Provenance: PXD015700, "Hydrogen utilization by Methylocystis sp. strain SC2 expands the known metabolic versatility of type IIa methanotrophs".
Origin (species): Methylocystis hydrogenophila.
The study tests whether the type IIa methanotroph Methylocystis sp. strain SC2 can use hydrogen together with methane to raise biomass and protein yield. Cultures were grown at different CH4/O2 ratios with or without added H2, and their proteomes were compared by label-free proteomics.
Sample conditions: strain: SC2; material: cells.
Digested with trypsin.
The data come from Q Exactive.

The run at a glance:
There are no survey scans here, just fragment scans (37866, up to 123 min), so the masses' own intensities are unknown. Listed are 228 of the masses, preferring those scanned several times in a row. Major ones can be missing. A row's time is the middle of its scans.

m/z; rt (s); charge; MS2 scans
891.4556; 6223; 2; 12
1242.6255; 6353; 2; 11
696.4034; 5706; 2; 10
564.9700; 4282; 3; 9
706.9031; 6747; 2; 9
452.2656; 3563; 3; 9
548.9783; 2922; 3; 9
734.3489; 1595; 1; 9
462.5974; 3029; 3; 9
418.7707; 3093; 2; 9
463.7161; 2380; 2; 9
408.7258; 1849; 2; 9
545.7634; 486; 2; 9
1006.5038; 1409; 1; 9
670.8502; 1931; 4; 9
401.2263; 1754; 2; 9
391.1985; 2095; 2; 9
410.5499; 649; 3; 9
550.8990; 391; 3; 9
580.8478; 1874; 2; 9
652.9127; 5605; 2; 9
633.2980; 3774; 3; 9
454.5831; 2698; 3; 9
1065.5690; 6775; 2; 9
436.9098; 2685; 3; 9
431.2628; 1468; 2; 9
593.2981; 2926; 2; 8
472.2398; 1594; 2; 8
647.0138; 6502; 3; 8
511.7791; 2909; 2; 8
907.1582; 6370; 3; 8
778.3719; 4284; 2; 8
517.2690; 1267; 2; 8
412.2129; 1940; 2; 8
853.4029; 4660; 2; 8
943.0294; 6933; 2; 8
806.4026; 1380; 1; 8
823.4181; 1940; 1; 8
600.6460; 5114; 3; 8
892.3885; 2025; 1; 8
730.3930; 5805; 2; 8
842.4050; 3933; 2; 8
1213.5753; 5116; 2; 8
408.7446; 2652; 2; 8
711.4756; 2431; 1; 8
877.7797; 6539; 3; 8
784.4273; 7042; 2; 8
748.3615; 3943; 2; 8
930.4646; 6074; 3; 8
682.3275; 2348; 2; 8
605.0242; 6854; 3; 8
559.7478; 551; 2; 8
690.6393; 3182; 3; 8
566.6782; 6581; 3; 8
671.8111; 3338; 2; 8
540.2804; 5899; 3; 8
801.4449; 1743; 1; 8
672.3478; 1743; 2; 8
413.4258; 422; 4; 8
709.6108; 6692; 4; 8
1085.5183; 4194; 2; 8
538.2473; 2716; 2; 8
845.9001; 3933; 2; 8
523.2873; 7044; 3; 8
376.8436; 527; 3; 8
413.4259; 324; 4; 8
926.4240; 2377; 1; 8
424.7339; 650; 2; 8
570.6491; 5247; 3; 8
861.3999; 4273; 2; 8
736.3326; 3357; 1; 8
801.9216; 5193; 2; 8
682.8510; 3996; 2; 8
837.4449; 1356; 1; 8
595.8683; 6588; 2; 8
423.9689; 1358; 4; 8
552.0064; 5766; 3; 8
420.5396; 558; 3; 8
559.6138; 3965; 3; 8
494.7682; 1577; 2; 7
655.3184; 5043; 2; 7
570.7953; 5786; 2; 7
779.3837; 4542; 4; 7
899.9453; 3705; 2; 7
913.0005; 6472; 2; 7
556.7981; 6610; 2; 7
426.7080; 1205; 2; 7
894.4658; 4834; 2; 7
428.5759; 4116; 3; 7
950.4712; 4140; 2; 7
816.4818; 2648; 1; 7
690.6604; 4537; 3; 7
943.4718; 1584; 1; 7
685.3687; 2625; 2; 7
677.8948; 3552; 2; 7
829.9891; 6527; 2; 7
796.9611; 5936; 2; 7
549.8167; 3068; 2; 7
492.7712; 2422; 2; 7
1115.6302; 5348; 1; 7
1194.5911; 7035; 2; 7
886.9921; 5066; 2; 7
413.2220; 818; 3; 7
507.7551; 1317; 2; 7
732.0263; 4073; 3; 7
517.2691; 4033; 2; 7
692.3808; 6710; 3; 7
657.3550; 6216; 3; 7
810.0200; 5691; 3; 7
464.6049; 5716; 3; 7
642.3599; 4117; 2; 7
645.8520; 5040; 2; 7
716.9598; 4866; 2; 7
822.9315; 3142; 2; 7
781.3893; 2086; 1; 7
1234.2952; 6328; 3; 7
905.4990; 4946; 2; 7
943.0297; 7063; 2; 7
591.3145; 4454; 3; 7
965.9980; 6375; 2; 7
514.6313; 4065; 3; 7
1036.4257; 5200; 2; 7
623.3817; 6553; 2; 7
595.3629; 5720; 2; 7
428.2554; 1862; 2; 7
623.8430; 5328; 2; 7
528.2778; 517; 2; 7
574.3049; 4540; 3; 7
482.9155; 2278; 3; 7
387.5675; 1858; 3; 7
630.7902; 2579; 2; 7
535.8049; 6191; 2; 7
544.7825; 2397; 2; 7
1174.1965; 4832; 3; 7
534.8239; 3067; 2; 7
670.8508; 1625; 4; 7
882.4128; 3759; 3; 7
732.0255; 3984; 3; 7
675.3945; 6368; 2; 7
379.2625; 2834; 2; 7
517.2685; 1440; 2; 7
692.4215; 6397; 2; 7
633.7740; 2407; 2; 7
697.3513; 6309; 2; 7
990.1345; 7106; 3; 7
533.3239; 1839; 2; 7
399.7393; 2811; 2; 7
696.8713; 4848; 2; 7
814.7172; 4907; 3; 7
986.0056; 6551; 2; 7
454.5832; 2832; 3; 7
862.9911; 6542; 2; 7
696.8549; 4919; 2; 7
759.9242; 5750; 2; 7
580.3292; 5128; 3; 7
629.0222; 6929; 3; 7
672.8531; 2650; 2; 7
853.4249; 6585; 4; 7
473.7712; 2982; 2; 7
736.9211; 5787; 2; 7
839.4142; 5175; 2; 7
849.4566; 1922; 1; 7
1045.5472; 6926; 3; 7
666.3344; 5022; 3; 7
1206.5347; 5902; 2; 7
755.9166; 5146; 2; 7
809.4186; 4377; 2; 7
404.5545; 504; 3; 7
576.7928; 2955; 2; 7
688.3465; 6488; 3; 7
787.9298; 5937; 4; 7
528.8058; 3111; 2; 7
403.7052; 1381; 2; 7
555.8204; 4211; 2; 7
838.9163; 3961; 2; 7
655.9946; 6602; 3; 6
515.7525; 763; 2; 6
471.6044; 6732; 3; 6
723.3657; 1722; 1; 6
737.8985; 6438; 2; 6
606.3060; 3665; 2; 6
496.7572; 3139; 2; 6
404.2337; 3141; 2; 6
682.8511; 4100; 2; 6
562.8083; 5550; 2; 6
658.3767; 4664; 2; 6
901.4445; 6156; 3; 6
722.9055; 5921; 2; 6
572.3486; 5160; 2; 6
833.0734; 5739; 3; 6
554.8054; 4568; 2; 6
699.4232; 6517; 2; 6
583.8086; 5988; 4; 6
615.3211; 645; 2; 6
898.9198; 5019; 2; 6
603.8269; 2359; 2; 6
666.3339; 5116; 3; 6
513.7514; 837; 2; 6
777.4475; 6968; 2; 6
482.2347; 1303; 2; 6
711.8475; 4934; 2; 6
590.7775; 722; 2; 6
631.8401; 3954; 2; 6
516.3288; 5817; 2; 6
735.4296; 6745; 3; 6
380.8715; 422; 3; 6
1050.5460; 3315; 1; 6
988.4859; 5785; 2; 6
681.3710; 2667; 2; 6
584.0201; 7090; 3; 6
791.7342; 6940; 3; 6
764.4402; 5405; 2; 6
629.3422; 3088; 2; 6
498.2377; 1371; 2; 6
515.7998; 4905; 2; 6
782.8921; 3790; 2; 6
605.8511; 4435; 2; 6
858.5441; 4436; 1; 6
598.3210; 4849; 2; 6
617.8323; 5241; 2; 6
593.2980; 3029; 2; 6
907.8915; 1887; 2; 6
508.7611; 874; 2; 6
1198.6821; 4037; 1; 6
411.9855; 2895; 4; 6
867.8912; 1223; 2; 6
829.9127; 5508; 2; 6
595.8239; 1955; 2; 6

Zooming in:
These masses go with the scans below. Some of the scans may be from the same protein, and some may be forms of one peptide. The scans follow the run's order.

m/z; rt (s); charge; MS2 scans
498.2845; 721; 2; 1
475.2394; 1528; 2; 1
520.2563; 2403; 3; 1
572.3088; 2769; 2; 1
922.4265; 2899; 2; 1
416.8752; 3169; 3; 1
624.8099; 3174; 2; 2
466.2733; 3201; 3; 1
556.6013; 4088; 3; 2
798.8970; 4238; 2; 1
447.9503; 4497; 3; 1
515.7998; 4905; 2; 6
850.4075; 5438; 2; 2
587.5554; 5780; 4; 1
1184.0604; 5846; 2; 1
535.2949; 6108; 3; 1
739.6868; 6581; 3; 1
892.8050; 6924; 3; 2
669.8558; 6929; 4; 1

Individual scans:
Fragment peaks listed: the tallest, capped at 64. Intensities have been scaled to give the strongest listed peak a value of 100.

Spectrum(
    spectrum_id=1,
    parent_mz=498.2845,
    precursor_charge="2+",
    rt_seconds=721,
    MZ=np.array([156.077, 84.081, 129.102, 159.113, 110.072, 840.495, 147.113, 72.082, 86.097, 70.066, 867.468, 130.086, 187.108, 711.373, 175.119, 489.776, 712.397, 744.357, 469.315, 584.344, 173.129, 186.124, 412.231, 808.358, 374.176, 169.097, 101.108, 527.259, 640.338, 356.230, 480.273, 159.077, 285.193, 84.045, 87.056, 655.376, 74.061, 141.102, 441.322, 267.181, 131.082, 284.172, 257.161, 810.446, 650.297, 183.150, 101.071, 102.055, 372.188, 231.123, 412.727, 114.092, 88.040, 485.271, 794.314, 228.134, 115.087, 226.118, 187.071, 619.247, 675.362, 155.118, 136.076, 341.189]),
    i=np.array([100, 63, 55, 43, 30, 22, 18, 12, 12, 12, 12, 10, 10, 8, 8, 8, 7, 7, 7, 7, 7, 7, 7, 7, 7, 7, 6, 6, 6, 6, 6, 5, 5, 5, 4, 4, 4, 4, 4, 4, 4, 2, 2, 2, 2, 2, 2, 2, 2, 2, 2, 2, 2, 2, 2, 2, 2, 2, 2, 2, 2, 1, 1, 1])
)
Likeliest peptide: KGVAIDAGKH, 99%
Annotation: imm V = 72.082, imm K-NH3 = 84.081, imm L/I = 86.097, imm D = 88.040, a1 = 101.108, imm H = 110.072, y1 = 156.077, DA-CO internal = 159.077, b2-NH3 = 169.097, b2 = 186.124, DA internal = 187.071, GVA internal = 228.134, AGK internal = 257.161, b3-H2O = 267.181, y2 = 284.172, b3 = 285.193, y3 = 341.189, b4 = 356.230, DAGK internal = 372.188, y4 = 412.231, a5 = 441.322, b5 = 469.315, p-NH3(2+) = 489.776, y5 = 527.259, b6 = 584.344, y6 = 640.338, b7 = 655.376, y7 = 711.373, b8 = 712.397, y8 = 810.446, b9 = 840.495, y9 = 867.468

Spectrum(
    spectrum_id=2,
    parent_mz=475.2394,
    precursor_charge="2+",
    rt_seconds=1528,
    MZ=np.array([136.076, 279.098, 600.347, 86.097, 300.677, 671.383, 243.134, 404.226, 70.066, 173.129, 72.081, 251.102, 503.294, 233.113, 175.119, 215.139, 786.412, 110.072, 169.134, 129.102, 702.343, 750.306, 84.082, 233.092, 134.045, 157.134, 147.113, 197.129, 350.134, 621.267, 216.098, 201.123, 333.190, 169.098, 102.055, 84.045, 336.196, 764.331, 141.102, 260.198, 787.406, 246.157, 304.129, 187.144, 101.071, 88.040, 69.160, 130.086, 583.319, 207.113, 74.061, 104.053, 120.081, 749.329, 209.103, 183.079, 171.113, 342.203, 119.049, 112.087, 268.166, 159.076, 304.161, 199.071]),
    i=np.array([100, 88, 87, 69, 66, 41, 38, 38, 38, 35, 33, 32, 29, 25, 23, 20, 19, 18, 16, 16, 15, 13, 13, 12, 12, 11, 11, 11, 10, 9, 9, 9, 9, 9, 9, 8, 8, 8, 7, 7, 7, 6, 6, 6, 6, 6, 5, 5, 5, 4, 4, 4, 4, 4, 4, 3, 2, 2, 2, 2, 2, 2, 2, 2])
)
Likeliest peptide: YDAPVASAR, 99%
Annotation: imm P = 70.066, imm V = 72.081, imm D = 88.040, imm R-NH3 = 112.087, imm Y = 136.076, AP-CO internal = 141.102, AS internal = 159.076, AP internal = 169.098, PV-CO internal = 169.134, VA internal = 171.113, y1 = 175.119, PV internal = 197.129, y2 = 246.157, a2 = 251.102, APV internal = 268.166, b2 = 279.098, y6(2+) = 300.677, y3 = 333.190, y7(2+) = 336.196, b3 = 350.134, y4 = 404.226, y5 = 503.294, y6-NH3 = 583.319, y6 = 600.347, y7 = 671.383, y8 = 786.412

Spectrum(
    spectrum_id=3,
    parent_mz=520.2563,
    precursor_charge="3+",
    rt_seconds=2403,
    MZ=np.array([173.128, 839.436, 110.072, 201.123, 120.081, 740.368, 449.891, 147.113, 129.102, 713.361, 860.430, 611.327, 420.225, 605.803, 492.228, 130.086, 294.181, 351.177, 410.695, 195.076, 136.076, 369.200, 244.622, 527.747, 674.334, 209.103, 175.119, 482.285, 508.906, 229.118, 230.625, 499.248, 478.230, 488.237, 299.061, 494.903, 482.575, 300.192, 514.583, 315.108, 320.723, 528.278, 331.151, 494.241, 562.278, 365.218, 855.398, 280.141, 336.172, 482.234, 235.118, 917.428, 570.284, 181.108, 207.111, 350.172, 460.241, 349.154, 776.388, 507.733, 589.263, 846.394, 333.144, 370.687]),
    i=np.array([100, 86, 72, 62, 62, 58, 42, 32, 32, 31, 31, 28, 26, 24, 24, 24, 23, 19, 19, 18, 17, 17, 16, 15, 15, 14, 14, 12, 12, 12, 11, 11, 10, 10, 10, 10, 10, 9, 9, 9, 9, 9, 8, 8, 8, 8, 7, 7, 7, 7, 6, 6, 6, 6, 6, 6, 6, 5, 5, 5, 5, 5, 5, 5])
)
Likeliest peptide: NPHAAAHFGQYAFK, 99%
Annotation: imm H = 110.072, imm F = 120.081, y1-H2O = 129.102, y1-NH3 = 130.086, imm Y = 136.076, y1 = 147.113, b2-NH3 = 195.076, HAA internal = 280.141, y2 = 294.181, b3-H2O = 331.151, b7(2+) = 350.172, HAAA internal = 351.177, y3 = 365.218, y12(3+) = 449.891, y8(2+) = 499.248, b10-NH3(2+) = 507.733, p-NH3(3+) = 514.583, y4 = 528.278, b6 = 562.278, y10(2+) = 570.284, b11-NH3(2+) = 589.263, y11(2+) = 605.803, y12(2+) = 674.334, y6 = 713.361, b8 = 846.394, y7 = 860.430

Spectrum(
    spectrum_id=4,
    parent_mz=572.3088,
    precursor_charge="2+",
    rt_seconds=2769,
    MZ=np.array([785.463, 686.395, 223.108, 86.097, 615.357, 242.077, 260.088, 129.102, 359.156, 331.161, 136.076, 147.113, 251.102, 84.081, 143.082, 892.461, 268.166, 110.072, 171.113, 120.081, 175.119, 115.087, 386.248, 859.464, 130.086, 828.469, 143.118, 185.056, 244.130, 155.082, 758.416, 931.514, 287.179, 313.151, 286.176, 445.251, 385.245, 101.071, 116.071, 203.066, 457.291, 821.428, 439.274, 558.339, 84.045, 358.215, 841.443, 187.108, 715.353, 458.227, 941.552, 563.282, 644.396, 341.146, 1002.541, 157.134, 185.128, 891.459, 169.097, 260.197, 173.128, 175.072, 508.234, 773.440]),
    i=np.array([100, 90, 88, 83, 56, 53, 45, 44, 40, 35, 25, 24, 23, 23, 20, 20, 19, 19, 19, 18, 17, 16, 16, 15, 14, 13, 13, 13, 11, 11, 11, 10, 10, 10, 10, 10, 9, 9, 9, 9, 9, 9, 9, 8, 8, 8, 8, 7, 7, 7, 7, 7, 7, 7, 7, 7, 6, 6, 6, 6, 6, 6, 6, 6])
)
Likeliest peptide: DSGVVAGLQAAR, 99%
Annotation: imm Q-NH3 = 84.045, imm L/I = 86.097, imm Q = 101.071, VA-CO internal = 143.118, VA internal = 171.113, a2 = 175.072, y1 = 175.119, b2-H2O = 185.056, b2 = 203.066, b3-H2O = 242.077, SGV internal = 244.130, b3 = 260.088, a4 = 331.161, b4-H2O = 341.146, b4 = 359.156, y4 = 445.251, b5 = 458.227, y5 = 558.339, y6 = 615.357, y7 = 686.395, y8 = 785.463, y10 = 941.552
Likely also present: AAAGTEAVVDLK (2+), giving b2 = 143.082, y1 = 147.113, y2 = 260.197, y6 = 644.396, y7 = 773.440, y9 = 931.514, y10 = 1002.541

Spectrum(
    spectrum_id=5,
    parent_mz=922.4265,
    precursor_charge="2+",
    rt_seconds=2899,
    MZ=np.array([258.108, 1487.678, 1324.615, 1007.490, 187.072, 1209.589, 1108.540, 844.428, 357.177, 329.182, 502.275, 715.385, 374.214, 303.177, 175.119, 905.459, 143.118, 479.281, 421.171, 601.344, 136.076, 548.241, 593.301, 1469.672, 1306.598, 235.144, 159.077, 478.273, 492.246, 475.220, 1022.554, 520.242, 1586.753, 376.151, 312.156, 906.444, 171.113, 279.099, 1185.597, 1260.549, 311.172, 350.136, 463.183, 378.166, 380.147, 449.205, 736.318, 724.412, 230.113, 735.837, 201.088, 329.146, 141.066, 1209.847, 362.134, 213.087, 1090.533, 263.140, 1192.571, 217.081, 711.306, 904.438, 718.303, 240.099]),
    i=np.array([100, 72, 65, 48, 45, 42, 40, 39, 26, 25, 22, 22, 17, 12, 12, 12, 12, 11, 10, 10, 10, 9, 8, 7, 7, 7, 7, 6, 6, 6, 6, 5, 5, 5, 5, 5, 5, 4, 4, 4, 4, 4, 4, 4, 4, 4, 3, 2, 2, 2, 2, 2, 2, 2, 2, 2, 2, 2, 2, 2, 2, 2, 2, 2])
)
Likeliest peptide: GEAVYDTTYENVQAGAR, 99%
Annotation: imm Y = 136.076, AV-CO internal = 143.118, a2 = 159.077, AV internal = 171.113, y1 = 175.119, b2 = 187.072, EA internal = 201.088, DT internal = 217.081, a3 = 230.113, VY-CO internal = 235.144, b3-H2O = 240.099, b3 = 258.108, VY internal = 263.140, YD internal = 279.099, y3 = 303.177, a4 = 329.182, b4 = 357.177, YDT-H2O internal = 362.134, y4 = 374.214, VYD internal = 378.166, YDT internal = 380.147, AVYD internal = 449.205, a5 = 492.246, y5 = 502.275, b5 = 520.242, y6 = 601.344, y7 = 715.385, b7-H2O = 718.303, y13-NH3(2+) = 735.837, b7 = 736.318, y8 = 844.428, y9 = 1007.490, y10-H2O = 1090.533, y10 = 1108.540, y11-NH3 = 1192.571, y11 = 1209.589, y12-H2O = 1306.598, y12 = 1324.615, y13-H2O = 1469.672, y13 = 1487.678, y14 = 1586.753

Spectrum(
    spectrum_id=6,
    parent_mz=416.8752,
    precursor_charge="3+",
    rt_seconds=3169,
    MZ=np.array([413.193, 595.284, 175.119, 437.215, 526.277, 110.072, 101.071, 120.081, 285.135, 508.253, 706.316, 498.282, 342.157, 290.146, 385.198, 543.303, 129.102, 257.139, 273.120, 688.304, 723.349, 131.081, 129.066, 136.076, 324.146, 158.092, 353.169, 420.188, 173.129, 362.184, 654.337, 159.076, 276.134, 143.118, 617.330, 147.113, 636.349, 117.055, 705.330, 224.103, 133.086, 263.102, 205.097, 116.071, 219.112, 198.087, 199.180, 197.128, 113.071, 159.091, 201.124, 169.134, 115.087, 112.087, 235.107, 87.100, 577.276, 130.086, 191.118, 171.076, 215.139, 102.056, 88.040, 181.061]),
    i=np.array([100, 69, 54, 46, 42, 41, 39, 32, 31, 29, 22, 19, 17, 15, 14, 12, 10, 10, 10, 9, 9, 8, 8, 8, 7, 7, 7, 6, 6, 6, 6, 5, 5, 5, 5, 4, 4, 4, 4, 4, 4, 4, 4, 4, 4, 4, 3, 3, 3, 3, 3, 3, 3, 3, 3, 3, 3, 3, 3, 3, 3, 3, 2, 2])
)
Likeliest peptide: HFGALQSAFDR, 99%
Annotation: imm D = 88.040, imm Q = 101.071, imm H = 110.072, imm R-NH3 = 112.087, imm F = 120.081, GA internal = 129.066, SA-CO internal = 131.081, y1-NH3 = 158.092, SA internal = 159.076, y1 = 175.119, FG internal = 205.097, y3(2+) = 219.112, FD-CO internal = 235.107, a2 = 257.139, FD internal = 263.102, y2-NH3 = 273.120, FGA internal = 276.134, b2 = 285.135, y2 = 290.146, b3-H2O = 324.146, b3 = 342.157, y6-H2O(2+) = 353.169, b7-H2O(2+) = 362.184, a4 = 385.198, b4 = 413.193, y3-NH3 = 420.188, y3 = 437.215, a5 = 498.282, y4 = 508.253, b5 = 526.277, y5-H2O = 577.276, y5 = 595.284, b6 = 654.337, y6-H2O = 705.330, y6-NH3 = 706.316, y6 = 723.349

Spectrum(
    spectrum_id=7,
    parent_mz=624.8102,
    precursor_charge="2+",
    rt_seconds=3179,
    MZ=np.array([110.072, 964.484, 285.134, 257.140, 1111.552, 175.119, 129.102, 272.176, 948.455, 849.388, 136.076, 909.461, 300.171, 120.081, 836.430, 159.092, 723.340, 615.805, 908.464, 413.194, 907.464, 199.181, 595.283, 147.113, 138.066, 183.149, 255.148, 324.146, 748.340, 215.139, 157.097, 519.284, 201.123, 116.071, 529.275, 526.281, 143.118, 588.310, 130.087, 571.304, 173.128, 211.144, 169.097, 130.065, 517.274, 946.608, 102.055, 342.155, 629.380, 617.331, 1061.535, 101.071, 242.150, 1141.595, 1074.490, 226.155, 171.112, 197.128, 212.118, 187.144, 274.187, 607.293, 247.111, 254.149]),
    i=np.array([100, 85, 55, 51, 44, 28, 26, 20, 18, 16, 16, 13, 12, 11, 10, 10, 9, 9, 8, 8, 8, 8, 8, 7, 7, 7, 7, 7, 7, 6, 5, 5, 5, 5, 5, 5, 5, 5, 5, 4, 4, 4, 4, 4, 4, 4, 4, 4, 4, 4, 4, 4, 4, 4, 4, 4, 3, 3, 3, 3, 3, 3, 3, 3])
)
Same neutral mass as scan 6, at another charge and at about the same time. Recurring here: that scan's b2, b3, b4, b5, y1, y5 and y6.
Likeliest peptide: HFGALQSAFDR, 99%
Annotation: imm Q = 101.071, imm H = 110.072, imm F = 120.081, y1 = 175.119, LQ internal = 242.150, a2 = 257.140, b2 = 285.134, b3-H2O = 324.146, b3 = 342.155, b4 = 413.194, b5 = 526.281, y5 = 595.283, p-H2O(2+) = 615.805, y6 = 723.340, y7 = 836.430, y8 = 907.464, y8 13C = 908.464, y9 = 964.484, b10 = 1074.490, y10 = 1111.552

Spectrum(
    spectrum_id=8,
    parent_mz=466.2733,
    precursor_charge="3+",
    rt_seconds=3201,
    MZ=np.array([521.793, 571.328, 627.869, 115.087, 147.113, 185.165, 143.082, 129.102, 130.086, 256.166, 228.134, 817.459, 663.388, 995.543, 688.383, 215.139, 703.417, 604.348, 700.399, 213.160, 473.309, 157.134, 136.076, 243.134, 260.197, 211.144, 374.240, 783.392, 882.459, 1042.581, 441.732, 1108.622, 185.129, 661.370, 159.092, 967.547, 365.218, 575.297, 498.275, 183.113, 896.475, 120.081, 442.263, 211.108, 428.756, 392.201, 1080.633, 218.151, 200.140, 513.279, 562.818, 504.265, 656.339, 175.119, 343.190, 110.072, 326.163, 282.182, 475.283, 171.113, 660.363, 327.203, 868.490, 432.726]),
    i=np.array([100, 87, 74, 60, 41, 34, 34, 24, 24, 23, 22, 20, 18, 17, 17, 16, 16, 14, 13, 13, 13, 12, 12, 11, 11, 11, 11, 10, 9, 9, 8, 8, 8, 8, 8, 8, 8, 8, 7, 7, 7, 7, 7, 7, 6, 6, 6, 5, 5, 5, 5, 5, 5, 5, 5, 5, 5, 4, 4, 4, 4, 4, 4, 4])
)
Likeliest peptide: AALVWRPQNTIK, 99%
Annotation: a2 = 115.087, y1-H2O = 129.102, y1-NH3 = 130.086, b2 = 143.082, y1 = 147.113, AL-CO internal = 157.134, imm W = 159.092, AL internal = 185.129, LV-CO internal = 185.165, LV internal = 213.160, TI internal = 215.139, b3 = 256.166, y2 = 260.197, WR internal = 343.190, y7(2+) = 428.756, y4 = 475.283, y8-NH3(2+) = 513.279, y8(2+) = 521.793, y9-NH3(2+) = 562.818, y9(2+) = 571.328, y10(2+) = 627.869, y11(2+) = 663.388, y6 = 700.399, y8 = 1042.581

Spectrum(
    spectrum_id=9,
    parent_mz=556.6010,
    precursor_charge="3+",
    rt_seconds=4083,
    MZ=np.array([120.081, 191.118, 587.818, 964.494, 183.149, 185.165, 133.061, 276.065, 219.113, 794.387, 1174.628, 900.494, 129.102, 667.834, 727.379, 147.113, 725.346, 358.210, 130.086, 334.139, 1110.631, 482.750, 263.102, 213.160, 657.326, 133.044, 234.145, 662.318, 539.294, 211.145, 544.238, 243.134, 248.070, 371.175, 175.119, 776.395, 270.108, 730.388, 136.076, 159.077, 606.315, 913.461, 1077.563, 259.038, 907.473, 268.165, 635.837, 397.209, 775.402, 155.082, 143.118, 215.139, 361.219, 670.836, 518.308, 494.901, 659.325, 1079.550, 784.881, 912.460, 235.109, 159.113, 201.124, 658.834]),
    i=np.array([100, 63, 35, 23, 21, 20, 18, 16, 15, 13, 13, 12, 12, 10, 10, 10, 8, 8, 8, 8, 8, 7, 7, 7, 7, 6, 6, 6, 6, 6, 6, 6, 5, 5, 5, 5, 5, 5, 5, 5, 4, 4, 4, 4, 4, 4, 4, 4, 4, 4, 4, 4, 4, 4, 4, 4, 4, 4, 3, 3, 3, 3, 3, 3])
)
Likeliest peptide: no confident match

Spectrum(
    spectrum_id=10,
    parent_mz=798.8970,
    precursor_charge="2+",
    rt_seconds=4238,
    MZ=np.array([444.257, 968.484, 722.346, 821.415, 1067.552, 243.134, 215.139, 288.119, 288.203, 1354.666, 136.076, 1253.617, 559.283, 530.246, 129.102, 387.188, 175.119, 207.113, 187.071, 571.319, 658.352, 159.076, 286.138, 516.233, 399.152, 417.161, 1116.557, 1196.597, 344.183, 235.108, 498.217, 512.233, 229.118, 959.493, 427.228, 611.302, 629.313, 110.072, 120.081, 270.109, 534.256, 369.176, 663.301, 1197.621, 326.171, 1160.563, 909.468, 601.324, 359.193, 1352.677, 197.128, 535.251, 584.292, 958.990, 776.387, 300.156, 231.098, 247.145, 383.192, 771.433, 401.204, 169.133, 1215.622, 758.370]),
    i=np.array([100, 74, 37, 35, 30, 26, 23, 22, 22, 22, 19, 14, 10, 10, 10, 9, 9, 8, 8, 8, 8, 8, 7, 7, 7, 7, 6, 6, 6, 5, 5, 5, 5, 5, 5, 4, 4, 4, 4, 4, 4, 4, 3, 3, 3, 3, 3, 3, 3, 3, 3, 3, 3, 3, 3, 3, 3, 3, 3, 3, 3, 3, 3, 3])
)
Likeliest peptide: IETGEVFVYDPATR, 99%
Annotation: imm F = 120.081, imm Y = 136.076, TG internal = 159.076, y1 = 175.119, GE internal = 187.071, a2 = 215.139, EV internal = 229.118, ET internal = 231.098, b2 = 243.134, VF internal = 247.145, ETG-H2O internal = 270.109, GEV internal = 286.138, ETG internal = 288.119, b3-H2O = 326.171, b3 = 344.183, b4-H2O = 383.192, TGEV internal = 387.188, b4 = 401.204, ETGE internal = 417.161, y4-NH3 = 427.228, y4 = 444.257, b5-H2O = 512.233, b5 = 530.246, y5 = 559.283, b6-H2O = 611.302, b6 = 629.313, y6 = 722.346, b7-H2O = 758.370, b7 = 776.387, y7 = 821.415, y8 = 968.484, y9 = 1067.552, y10 = 1196.597, y11 = 1253.617, y12 = 1354.666
Likely also present: YADGKPVEATQIVLSHQHVDETLSPADIR (4+), giving b2 = 235.108, y2 = 288.203, b5 = 535.251, y5 = 571.319, y6 = 658.352, y7 = 771.433, y10 = 1116.557, b11 = 1160.563, y11 = 1215.622, y12 = 1352.677

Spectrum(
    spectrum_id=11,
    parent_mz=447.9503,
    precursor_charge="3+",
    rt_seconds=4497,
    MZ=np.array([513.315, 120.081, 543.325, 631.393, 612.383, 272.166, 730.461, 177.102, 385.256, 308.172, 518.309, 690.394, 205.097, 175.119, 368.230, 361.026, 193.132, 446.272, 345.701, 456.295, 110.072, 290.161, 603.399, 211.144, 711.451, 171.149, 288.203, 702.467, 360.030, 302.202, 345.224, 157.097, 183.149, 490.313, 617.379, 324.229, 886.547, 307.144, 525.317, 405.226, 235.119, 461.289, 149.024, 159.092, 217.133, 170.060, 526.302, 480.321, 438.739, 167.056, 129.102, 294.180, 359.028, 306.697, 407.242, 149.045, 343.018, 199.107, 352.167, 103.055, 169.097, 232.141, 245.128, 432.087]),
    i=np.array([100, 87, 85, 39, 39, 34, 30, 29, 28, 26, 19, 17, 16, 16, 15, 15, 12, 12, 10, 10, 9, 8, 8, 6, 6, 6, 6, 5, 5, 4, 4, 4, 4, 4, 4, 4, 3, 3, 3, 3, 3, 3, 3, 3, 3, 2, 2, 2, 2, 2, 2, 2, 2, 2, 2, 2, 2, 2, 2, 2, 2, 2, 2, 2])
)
Likeliest peptide: GIHPLIVVGAPLR, 99%
Annotation: imm H = 110.072, VG-CO internal = 129.102, VG internal = 157.097, AP internal = 169.097, y1 = 175.119, PL-CO internal = 183.149, y3(2+) = 193.132, PL internal = 211.144, HP internal = 235.119, y2 = 288.203, b3-H2O = 290.161, y6(2+) = 306.697, b3 = 308.172, PLI internal = 324.229, y3-NH3 = 368.230, y3 = 385.256, b4 = 405.226, y4 = 456.295, IHPL internal = 461.289, a5 = 490.313, y5 = 513.315, b5 = 518.309, a6 = 603.399, y6 = 612.383, b6 = 631.393, a7 = 702.467, y7 = 711.451, b7 = 730.461, b9 = 886.547

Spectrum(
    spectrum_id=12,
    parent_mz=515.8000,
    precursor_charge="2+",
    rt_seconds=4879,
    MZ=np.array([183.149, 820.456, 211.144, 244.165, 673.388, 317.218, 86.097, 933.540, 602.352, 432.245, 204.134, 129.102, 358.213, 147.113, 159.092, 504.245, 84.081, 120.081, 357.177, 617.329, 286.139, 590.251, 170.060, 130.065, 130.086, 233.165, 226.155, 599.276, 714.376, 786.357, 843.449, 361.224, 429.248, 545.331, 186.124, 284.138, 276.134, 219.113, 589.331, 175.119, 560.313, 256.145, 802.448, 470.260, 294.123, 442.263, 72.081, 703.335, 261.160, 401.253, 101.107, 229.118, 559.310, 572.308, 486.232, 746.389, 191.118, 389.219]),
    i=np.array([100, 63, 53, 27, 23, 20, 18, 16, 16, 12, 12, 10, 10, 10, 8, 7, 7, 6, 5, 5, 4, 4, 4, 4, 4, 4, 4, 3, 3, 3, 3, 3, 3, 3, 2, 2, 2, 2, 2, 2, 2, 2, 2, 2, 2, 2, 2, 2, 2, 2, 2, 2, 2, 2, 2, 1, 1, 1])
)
Likeliest peptide: none found

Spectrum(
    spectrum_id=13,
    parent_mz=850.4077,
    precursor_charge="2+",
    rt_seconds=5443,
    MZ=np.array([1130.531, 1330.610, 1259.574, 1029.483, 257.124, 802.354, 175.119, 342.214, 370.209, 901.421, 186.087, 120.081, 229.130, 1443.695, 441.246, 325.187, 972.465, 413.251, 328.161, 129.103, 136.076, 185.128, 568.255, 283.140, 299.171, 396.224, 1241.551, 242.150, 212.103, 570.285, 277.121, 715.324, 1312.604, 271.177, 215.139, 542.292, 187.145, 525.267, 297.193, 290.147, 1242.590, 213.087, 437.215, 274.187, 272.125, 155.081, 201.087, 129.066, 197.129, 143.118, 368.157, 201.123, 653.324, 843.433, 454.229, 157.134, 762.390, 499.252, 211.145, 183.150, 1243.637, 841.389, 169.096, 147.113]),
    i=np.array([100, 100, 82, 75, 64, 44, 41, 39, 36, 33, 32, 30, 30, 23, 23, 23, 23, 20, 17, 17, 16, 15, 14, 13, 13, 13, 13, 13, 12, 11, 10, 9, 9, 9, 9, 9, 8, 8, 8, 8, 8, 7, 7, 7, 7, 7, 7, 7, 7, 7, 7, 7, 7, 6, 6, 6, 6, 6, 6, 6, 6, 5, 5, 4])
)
Likeliest peptide: AGGALAETGAVSFMFDR, 99%
Annotation: imm F = 120.081, b2 = 129.066, AL-CO internal = 157.134, y1 = 175.119, AL internal = 185.128, b3 = 186.087, AE internal = 201.087, a4 = 229.130, GAL internal = 242.150, b4 = 257.124, y2 = 290.147, GGAL internal = 299.171, a5 = 342.214, b5 = 370.209, a6 = 413.251, y3 = 437.215, b6 = 441.246, a7 = 542.292, y4 = 568.255, b7 = 570.285, b8-H2O = 653.324, y5 = 715.324, y6 = 802.354, y7 = 901.421, y8 = 972.465, y9 = 1029.483, y10 = 1130.531, y11 = 1259.574, y12-H2O = 1312.604, y12 = 1330.610, y13 = 1443.695

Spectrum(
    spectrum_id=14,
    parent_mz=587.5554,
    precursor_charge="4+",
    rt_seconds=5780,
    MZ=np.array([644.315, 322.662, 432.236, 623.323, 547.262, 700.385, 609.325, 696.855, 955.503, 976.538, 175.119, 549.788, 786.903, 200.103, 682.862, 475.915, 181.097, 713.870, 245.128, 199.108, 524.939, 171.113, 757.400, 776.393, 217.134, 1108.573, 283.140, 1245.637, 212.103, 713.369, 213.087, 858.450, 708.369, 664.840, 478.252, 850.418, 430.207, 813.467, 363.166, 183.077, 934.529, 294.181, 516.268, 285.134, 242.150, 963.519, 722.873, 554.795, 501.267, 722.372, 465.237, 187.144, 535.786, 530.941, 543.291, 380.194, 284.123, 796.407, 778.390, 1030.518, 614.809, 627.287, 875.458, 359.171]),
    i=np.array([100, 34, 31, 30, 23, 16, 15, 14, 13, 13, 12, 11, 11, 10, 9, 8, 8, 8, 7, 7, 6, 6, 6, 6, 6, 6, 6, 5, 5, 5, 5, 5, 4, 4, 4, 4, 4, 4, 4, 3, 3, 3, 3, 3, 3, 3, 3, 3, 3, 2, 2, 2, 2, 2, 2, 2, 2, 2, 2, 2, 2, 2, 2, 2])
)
Likeliest peptide: unknown

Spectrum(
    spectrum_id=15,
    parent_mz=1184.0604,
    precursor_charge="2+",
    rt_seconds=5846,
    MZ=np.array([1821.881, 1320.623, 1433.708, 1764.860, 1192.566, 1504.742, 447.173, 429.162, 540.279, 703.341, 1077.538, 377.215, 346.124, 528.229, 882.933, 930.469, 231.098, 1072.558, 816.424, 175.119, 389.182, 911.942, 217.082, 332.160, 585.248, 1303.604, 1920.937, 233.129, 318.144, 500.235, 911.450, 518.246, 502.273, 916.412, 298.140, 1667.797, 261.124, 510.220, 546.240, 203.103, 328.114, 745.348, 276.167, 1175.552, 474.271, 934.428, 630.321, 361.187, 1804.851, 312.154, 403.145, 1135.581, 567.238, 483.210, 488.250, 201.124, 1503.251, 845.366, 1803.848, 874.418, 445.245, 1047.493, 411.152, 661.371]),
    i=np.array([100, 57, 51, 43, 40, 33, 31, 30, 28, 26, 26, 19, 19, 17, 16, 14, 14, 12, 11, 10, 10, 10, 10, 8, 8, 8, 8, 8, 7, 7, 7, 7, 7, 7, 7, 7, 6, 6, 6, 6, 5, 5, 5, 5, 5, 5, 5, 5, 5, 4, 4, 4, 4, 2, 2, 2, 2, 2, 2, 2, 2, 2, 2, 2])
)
Likeliest peptide: TEDTVGPYALQDFNLYYTTR, 99%
Annotation: y1 = 175.119, TV internal = 201.124, a2 = 203.103, DT internal = 217.082, b2 = 231.098, PY-CO internal = 233.129, PY internal = 261.124, y2 = 276.167, GPY internal = 318.144, b3-H2O = 328.114, PYA internal = 332.160, b3 = 346.124, y3 = 377.215, GPYA internal = 389.182, b4-H2O = 429.162, PYAL internal = 445.245, b4 = 447.173, a5 = 518.246, b5-H2O = 528.229, y4 = 540.279, b5 = 546.240, b6-H2O = 585.248, y5 = 703.341, y6 = 816.424, b8-H2O = 845.366, y14-NH3(2+) = 874.418, y14(2+) = 882.933, y15(2+) = 911.450, b9-H2O = 916.412, y7 = 930.469, b10 = 1047.493, y8 = 1077.538, b11 = 1175.552, y9 = 1192.566, y10-NH3 = 1303.604, y10 = 1320.623, y11 = 1433.708, y12 = 1504.742, y13 = 1667.797, y14 = 1764.860, y15-NH3 = 1804.851, y15 = 1821.881, y16 = 1920.937

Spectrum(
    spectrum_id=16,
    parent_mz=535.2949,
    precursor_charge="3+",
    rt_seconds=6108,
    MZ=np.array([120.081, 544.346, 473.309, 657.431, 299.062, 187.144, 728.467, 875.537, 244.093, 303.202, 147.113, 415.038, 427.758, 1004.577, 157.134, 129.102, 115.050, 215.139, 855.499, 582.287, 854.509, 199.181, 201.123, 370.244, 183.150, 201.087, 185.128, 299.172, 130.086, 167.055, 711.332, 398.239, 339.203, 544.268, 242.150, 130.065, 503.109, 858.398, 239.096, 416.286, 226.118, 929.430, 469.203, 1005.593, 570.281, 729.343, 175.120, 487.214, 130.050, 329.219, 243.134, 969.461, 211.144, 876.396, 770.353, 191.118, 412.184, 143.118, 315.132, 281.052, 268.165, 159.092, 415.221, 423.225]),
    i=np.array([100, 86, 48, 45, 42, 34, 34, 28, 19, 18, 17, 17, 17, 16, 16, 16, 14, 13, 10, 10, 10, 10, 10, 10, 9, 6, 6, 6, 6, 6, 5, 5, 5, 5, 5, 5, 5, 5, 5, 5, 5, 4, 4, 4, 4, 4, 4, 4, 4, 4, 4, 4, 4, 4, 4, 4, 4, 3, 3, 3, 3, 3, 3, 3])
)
Likeliest peptide: GGEAATIEFAIAGLGVK, 99%
Annotation: b2 = 115.050, imm F = 120.081, y1-H2O = 129.102, y1-NH3 = 130.086, y1 = 147.113, AI-CO internal = 157.134, AI internal = 185.128, TI-CO internal = 187.144, EA internal = 201.087, TI internal = 215.139, IAG internal = 242.150, IE internal = 243.134, b3 = 244.093, AGLG internal = 299.172, y3 = 303.202, b4 = 315.132, y7(2+) = 329.219, ATIE internal = 415.221, y4 = 416.286, b6-H2O = 469.203, y5 = 473.309, b6 = 487.214, y6 = 544.346, b7-H2O = 582.287, y7 = 657.431, b8-H2O = 711.332, y8 = 728.467, b8 = 729.343, b9-H2O = 858.398, y9 = 875.537, b10-H2O = 929.430, y10 = 1004.577

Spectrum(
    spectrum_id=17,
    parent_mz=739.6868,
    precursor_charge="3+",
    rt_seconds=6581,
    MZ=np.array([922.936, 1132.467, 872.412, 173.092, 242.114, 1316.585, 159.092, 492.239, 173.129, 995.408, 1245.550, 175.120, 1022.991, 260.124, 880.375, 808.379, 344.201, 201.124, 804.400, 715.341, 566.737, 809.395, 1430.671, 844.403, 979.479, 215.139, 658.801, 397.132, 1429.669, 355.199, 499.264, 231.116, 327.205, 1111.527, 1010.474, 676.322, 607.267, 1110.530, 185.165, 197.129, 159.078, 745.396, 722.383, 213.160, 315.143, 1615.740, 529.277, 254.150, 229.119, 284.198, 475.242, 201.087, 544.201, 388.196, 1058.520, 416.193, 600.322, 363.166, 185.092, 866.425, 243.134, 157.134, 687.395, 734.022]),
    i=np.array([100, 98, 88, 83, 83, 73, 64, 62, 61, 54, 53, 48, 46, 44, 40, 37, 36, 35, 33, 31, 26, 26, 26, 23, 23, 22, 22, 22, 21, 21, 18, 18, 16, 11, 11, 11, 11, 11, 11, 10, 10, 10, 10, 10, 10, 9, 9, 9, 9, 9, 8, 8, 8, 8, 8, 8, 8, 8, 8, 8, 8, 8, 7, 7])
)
Likeliest peptide: TASITGAWLALHDC[+57.0215]LDWMR, 99%
Annotation: AS internal = 159.078, imm W = 159.092, b2 = 173.092, SI-CO internal = 173.129, y1 = 175.120, IT-H2O internal = 197.129, SI internal = 201.124, IT internal = 215.139, LD internal = 229.119, b3-H2O = 242.114, b3 = 260.124, GAW internal = 315.143, b4-H2O = 355.199, TGAW internal = 416.193, y3 = 492.239, y8(2+) = 566.737, y4 = 607.267, y10(2+) = 658.801, y11(2+) = 715.341, p-NH3(3+) = 734.022, y12(2+) = 808.379, y14(2+) = 872.412, y6 = 880.375, y15(2+) = 922.936, y16(2+) = 979.479, y7 = 995.408, y17(2+) = 1022.991, y8 = 1132.467, y9 = 1245.550, y10 = 1316.585, y11 = 1429.669, y11 13C = 1430.671, y12 = 1615.740

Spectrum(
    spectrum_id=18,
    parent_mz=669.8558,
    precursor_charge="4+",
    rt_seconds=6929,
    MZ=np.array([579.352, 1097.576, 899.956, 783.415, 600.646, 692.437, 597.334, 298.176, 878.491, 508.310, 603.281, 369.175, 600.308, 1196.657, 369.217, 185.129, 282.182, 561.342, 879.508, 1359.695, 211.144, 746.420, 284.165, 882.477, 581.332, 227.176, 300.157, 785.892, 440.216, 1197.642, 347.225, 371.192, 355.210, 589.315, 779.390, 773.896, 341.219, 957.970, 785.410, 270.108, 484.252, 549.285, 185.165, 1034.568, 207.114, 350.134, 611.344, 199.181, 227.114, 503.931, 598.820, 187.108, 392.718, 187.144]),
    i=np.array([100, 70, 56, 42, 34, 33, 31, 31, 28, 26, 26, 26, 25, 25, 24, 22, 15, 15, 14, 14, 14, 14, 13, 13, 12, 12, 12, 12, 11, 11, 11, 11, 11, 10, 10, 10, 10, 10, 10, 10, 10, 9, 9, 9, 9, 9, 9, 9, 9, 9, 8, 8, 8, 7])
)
Likeliest peptide: PLSPLALADPGVDAYVGSAVWLEAHK, 99%
Annotation: LA internal = 185.129, b2 = 211.144, DPG internal = 270.108, PLA internal = 282.182, b3 = 298.176, LAD internal = 300.157, DAY internal = 350.134, y3 = 355.210, DPGV internal = 369.175, ALAD internal = 371.192, PGVDA internal = 440.216, y4 = 484.252, b5 = 508.310, y10(2+) = 549.285, b6-H2O = 561.342, b6 = 579.352, PLALAD internal = 581.332, y5 = 597.334, y11(2+) = 598.820, y17(3+) = 600.308, y17(3+) 13C = 600.646, PGVDAY internal = 603.281, b7 = 692.437, y6 = 783.415, b9 = 878.491, y7 = 882.477, y17(2+) = 899.956, y10 = 1097.576, y11 = 1196.657, y12 = 1359.695

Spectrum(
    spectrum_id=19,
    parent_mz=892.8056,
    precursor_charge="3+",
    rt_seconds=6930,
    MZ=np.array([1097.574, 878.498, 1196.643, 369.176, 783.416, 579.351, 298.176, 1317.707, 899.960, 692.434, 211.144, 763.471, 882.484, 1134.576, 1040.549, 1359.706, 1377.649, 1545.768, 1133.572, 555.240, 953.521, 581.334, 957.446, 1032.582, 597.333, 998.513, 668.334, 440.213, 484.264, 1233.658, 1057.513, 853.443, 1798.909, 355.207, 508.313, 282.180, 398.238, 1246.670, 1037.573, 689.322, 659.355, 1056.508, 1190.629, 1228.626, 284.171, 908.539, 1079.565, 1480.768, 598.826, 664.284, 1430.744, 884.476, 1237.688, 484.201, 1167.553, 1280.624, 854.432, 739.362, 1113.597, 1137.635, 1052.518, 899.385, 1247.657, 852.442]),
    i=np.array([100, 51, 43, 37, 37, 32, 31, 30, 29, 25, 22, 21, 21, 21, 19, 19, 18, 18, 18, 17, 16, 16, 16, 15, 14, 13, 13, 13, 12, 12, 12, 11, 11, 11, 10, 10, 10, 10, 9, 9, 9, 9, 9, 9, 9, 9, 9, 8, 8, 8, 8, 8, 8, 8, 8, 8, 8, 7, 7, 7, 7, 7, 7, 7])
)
Same neutral mass as scan 18, in a different charge state and at about the same time. Recurring here: that scan's y5, y6, y7, y10, y11, y11(2+), y12 and y17(2+).
Likeliest peptide: PLSPLALADPGVDAYVGSAVWLEAHK, 99%
Annotation: b2 = 211.144, PLA internal = 282.180, y2 = 284.171, b3 = 298.176, y3 = 355.207, DPGV internal = 369.176, PGVDA internal = 440.213, b5 = 508.313, b6 = 579.351, PLALAD internal = 581.334, y5 = 597.333, y11(2+) = 598.826, b7 = 692.434, b8 = 763.471, y6 = 783.416, b9 = 878.498, y7 = 882.484, y17(2+) = 899.960, y8 = 953.521, b11 = 1032.582, y9 = 1040.549, y10-H2O = 1079.565, y10 = 1097.574, y11 = 1196.643, b13 = 1246.670, b14 = 1317.707, y12 = 1359.706, y13 = 1430.744, b15 = 1480.768, y14 = 1545.768, y17 = 1798.909

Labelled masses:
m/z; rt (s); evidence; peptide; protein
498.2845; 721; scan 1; KGVAIDAGKH; Cytochrome C (A0ABX6EMV4)
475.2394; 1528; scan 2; YDAPVASAR; Transglutaminase family protein (A0A3G8M689)
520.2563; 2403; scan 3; NPHAAAHFGQYAFK; DUF3526 domain-containing protein (A0A3G8M9Y6)
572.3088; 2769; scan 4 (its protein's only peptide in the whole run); DSGVVAGLQAAR; Probable nicotinate-nucleotide pyrophosphorylase [carboxylating] (A0A3G8M307) (rests on one peptide)
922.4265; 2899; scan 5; GEAVYDTTYENVQAGAR; nadE
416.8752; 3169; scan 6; HFGALQSAFDR; DUF3526 domain-containing protein (A0A3G8M9Y6)
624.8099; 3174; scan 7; HFGALQSAFDR; DUF3526 domain-containing protein (A0A3G8M9Y6)
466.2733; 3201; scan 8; AALVWRPQNTIK; Probable transcriptional regulatory protein LMG27198_03830 (A0A9W6GQY7)
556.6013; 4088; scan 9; no label; -
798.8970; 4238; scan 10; IETGEVFVYDPATR; Carbonic anhydrase (A0ABX6EET7)
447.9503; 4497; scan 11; GIHPLIVVGAPLR; nadE
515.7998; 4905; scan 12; no label; -
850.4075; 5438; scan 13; AGGALAETGAVSFMFDR; Probable transcriptional regulatory protein LMG27198_03830 (A0A9W6GQY7)
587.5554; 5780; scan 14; no label; -
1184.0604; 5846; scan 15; TEDTVGPYALQDFNLYYTTR; nadE
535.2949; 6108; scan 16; GGEAATIEFAIAGLGVK; Carbonic anhydrase (A0ABX6EET7)
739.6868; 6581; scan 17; TASITGAWLALHDC[+57.0215]LDWMR; rph
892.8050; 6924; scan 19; PLSPLALADPGVDAYVGSAVWLEAHK; DUF3526 domain-containing protein (A0A3G8M9Y6)
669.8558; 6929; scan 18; PLSPLALADPGVDAYVGSAVWLEAHK; DUF3526 domain-containing protein (A0A3G8M9Y6)

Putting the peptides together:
- Scans 3, 6, 7, 18 and 19: 3 peptides of DUF3526 domain-containing protein (EHO51_15515, A0A3G8M9Y6, Methylocystis rosea). These scans cover residues 86-125 and 364-374 of its 492 residues.
- Scans 5, 11 and 15: 3 peptides of Glutamine-dependent NAD(+) synthetase (nadE, A0A3G8M791, Methylocystis rosea). These scans cover residues 88-100, 449-465 and 558-577 of its 677 residues.
- Scans 8 and 13: 2 peptides of Probable transcriptional regulatory protein LMG27198_03830 (LMG27198_03830, A0A9W6GQY7, Methylocystis echinoides). These scans cover residues 119-135 and 196-207 of its 248 residues.
- Scans 10 and 16: 2 peptides of Carbonic anhydrase (F7D13_03315, A0ABX6EET7, Methylocystis rosea). These scans cover residues 75-91 and 185-198 of its 222 residues.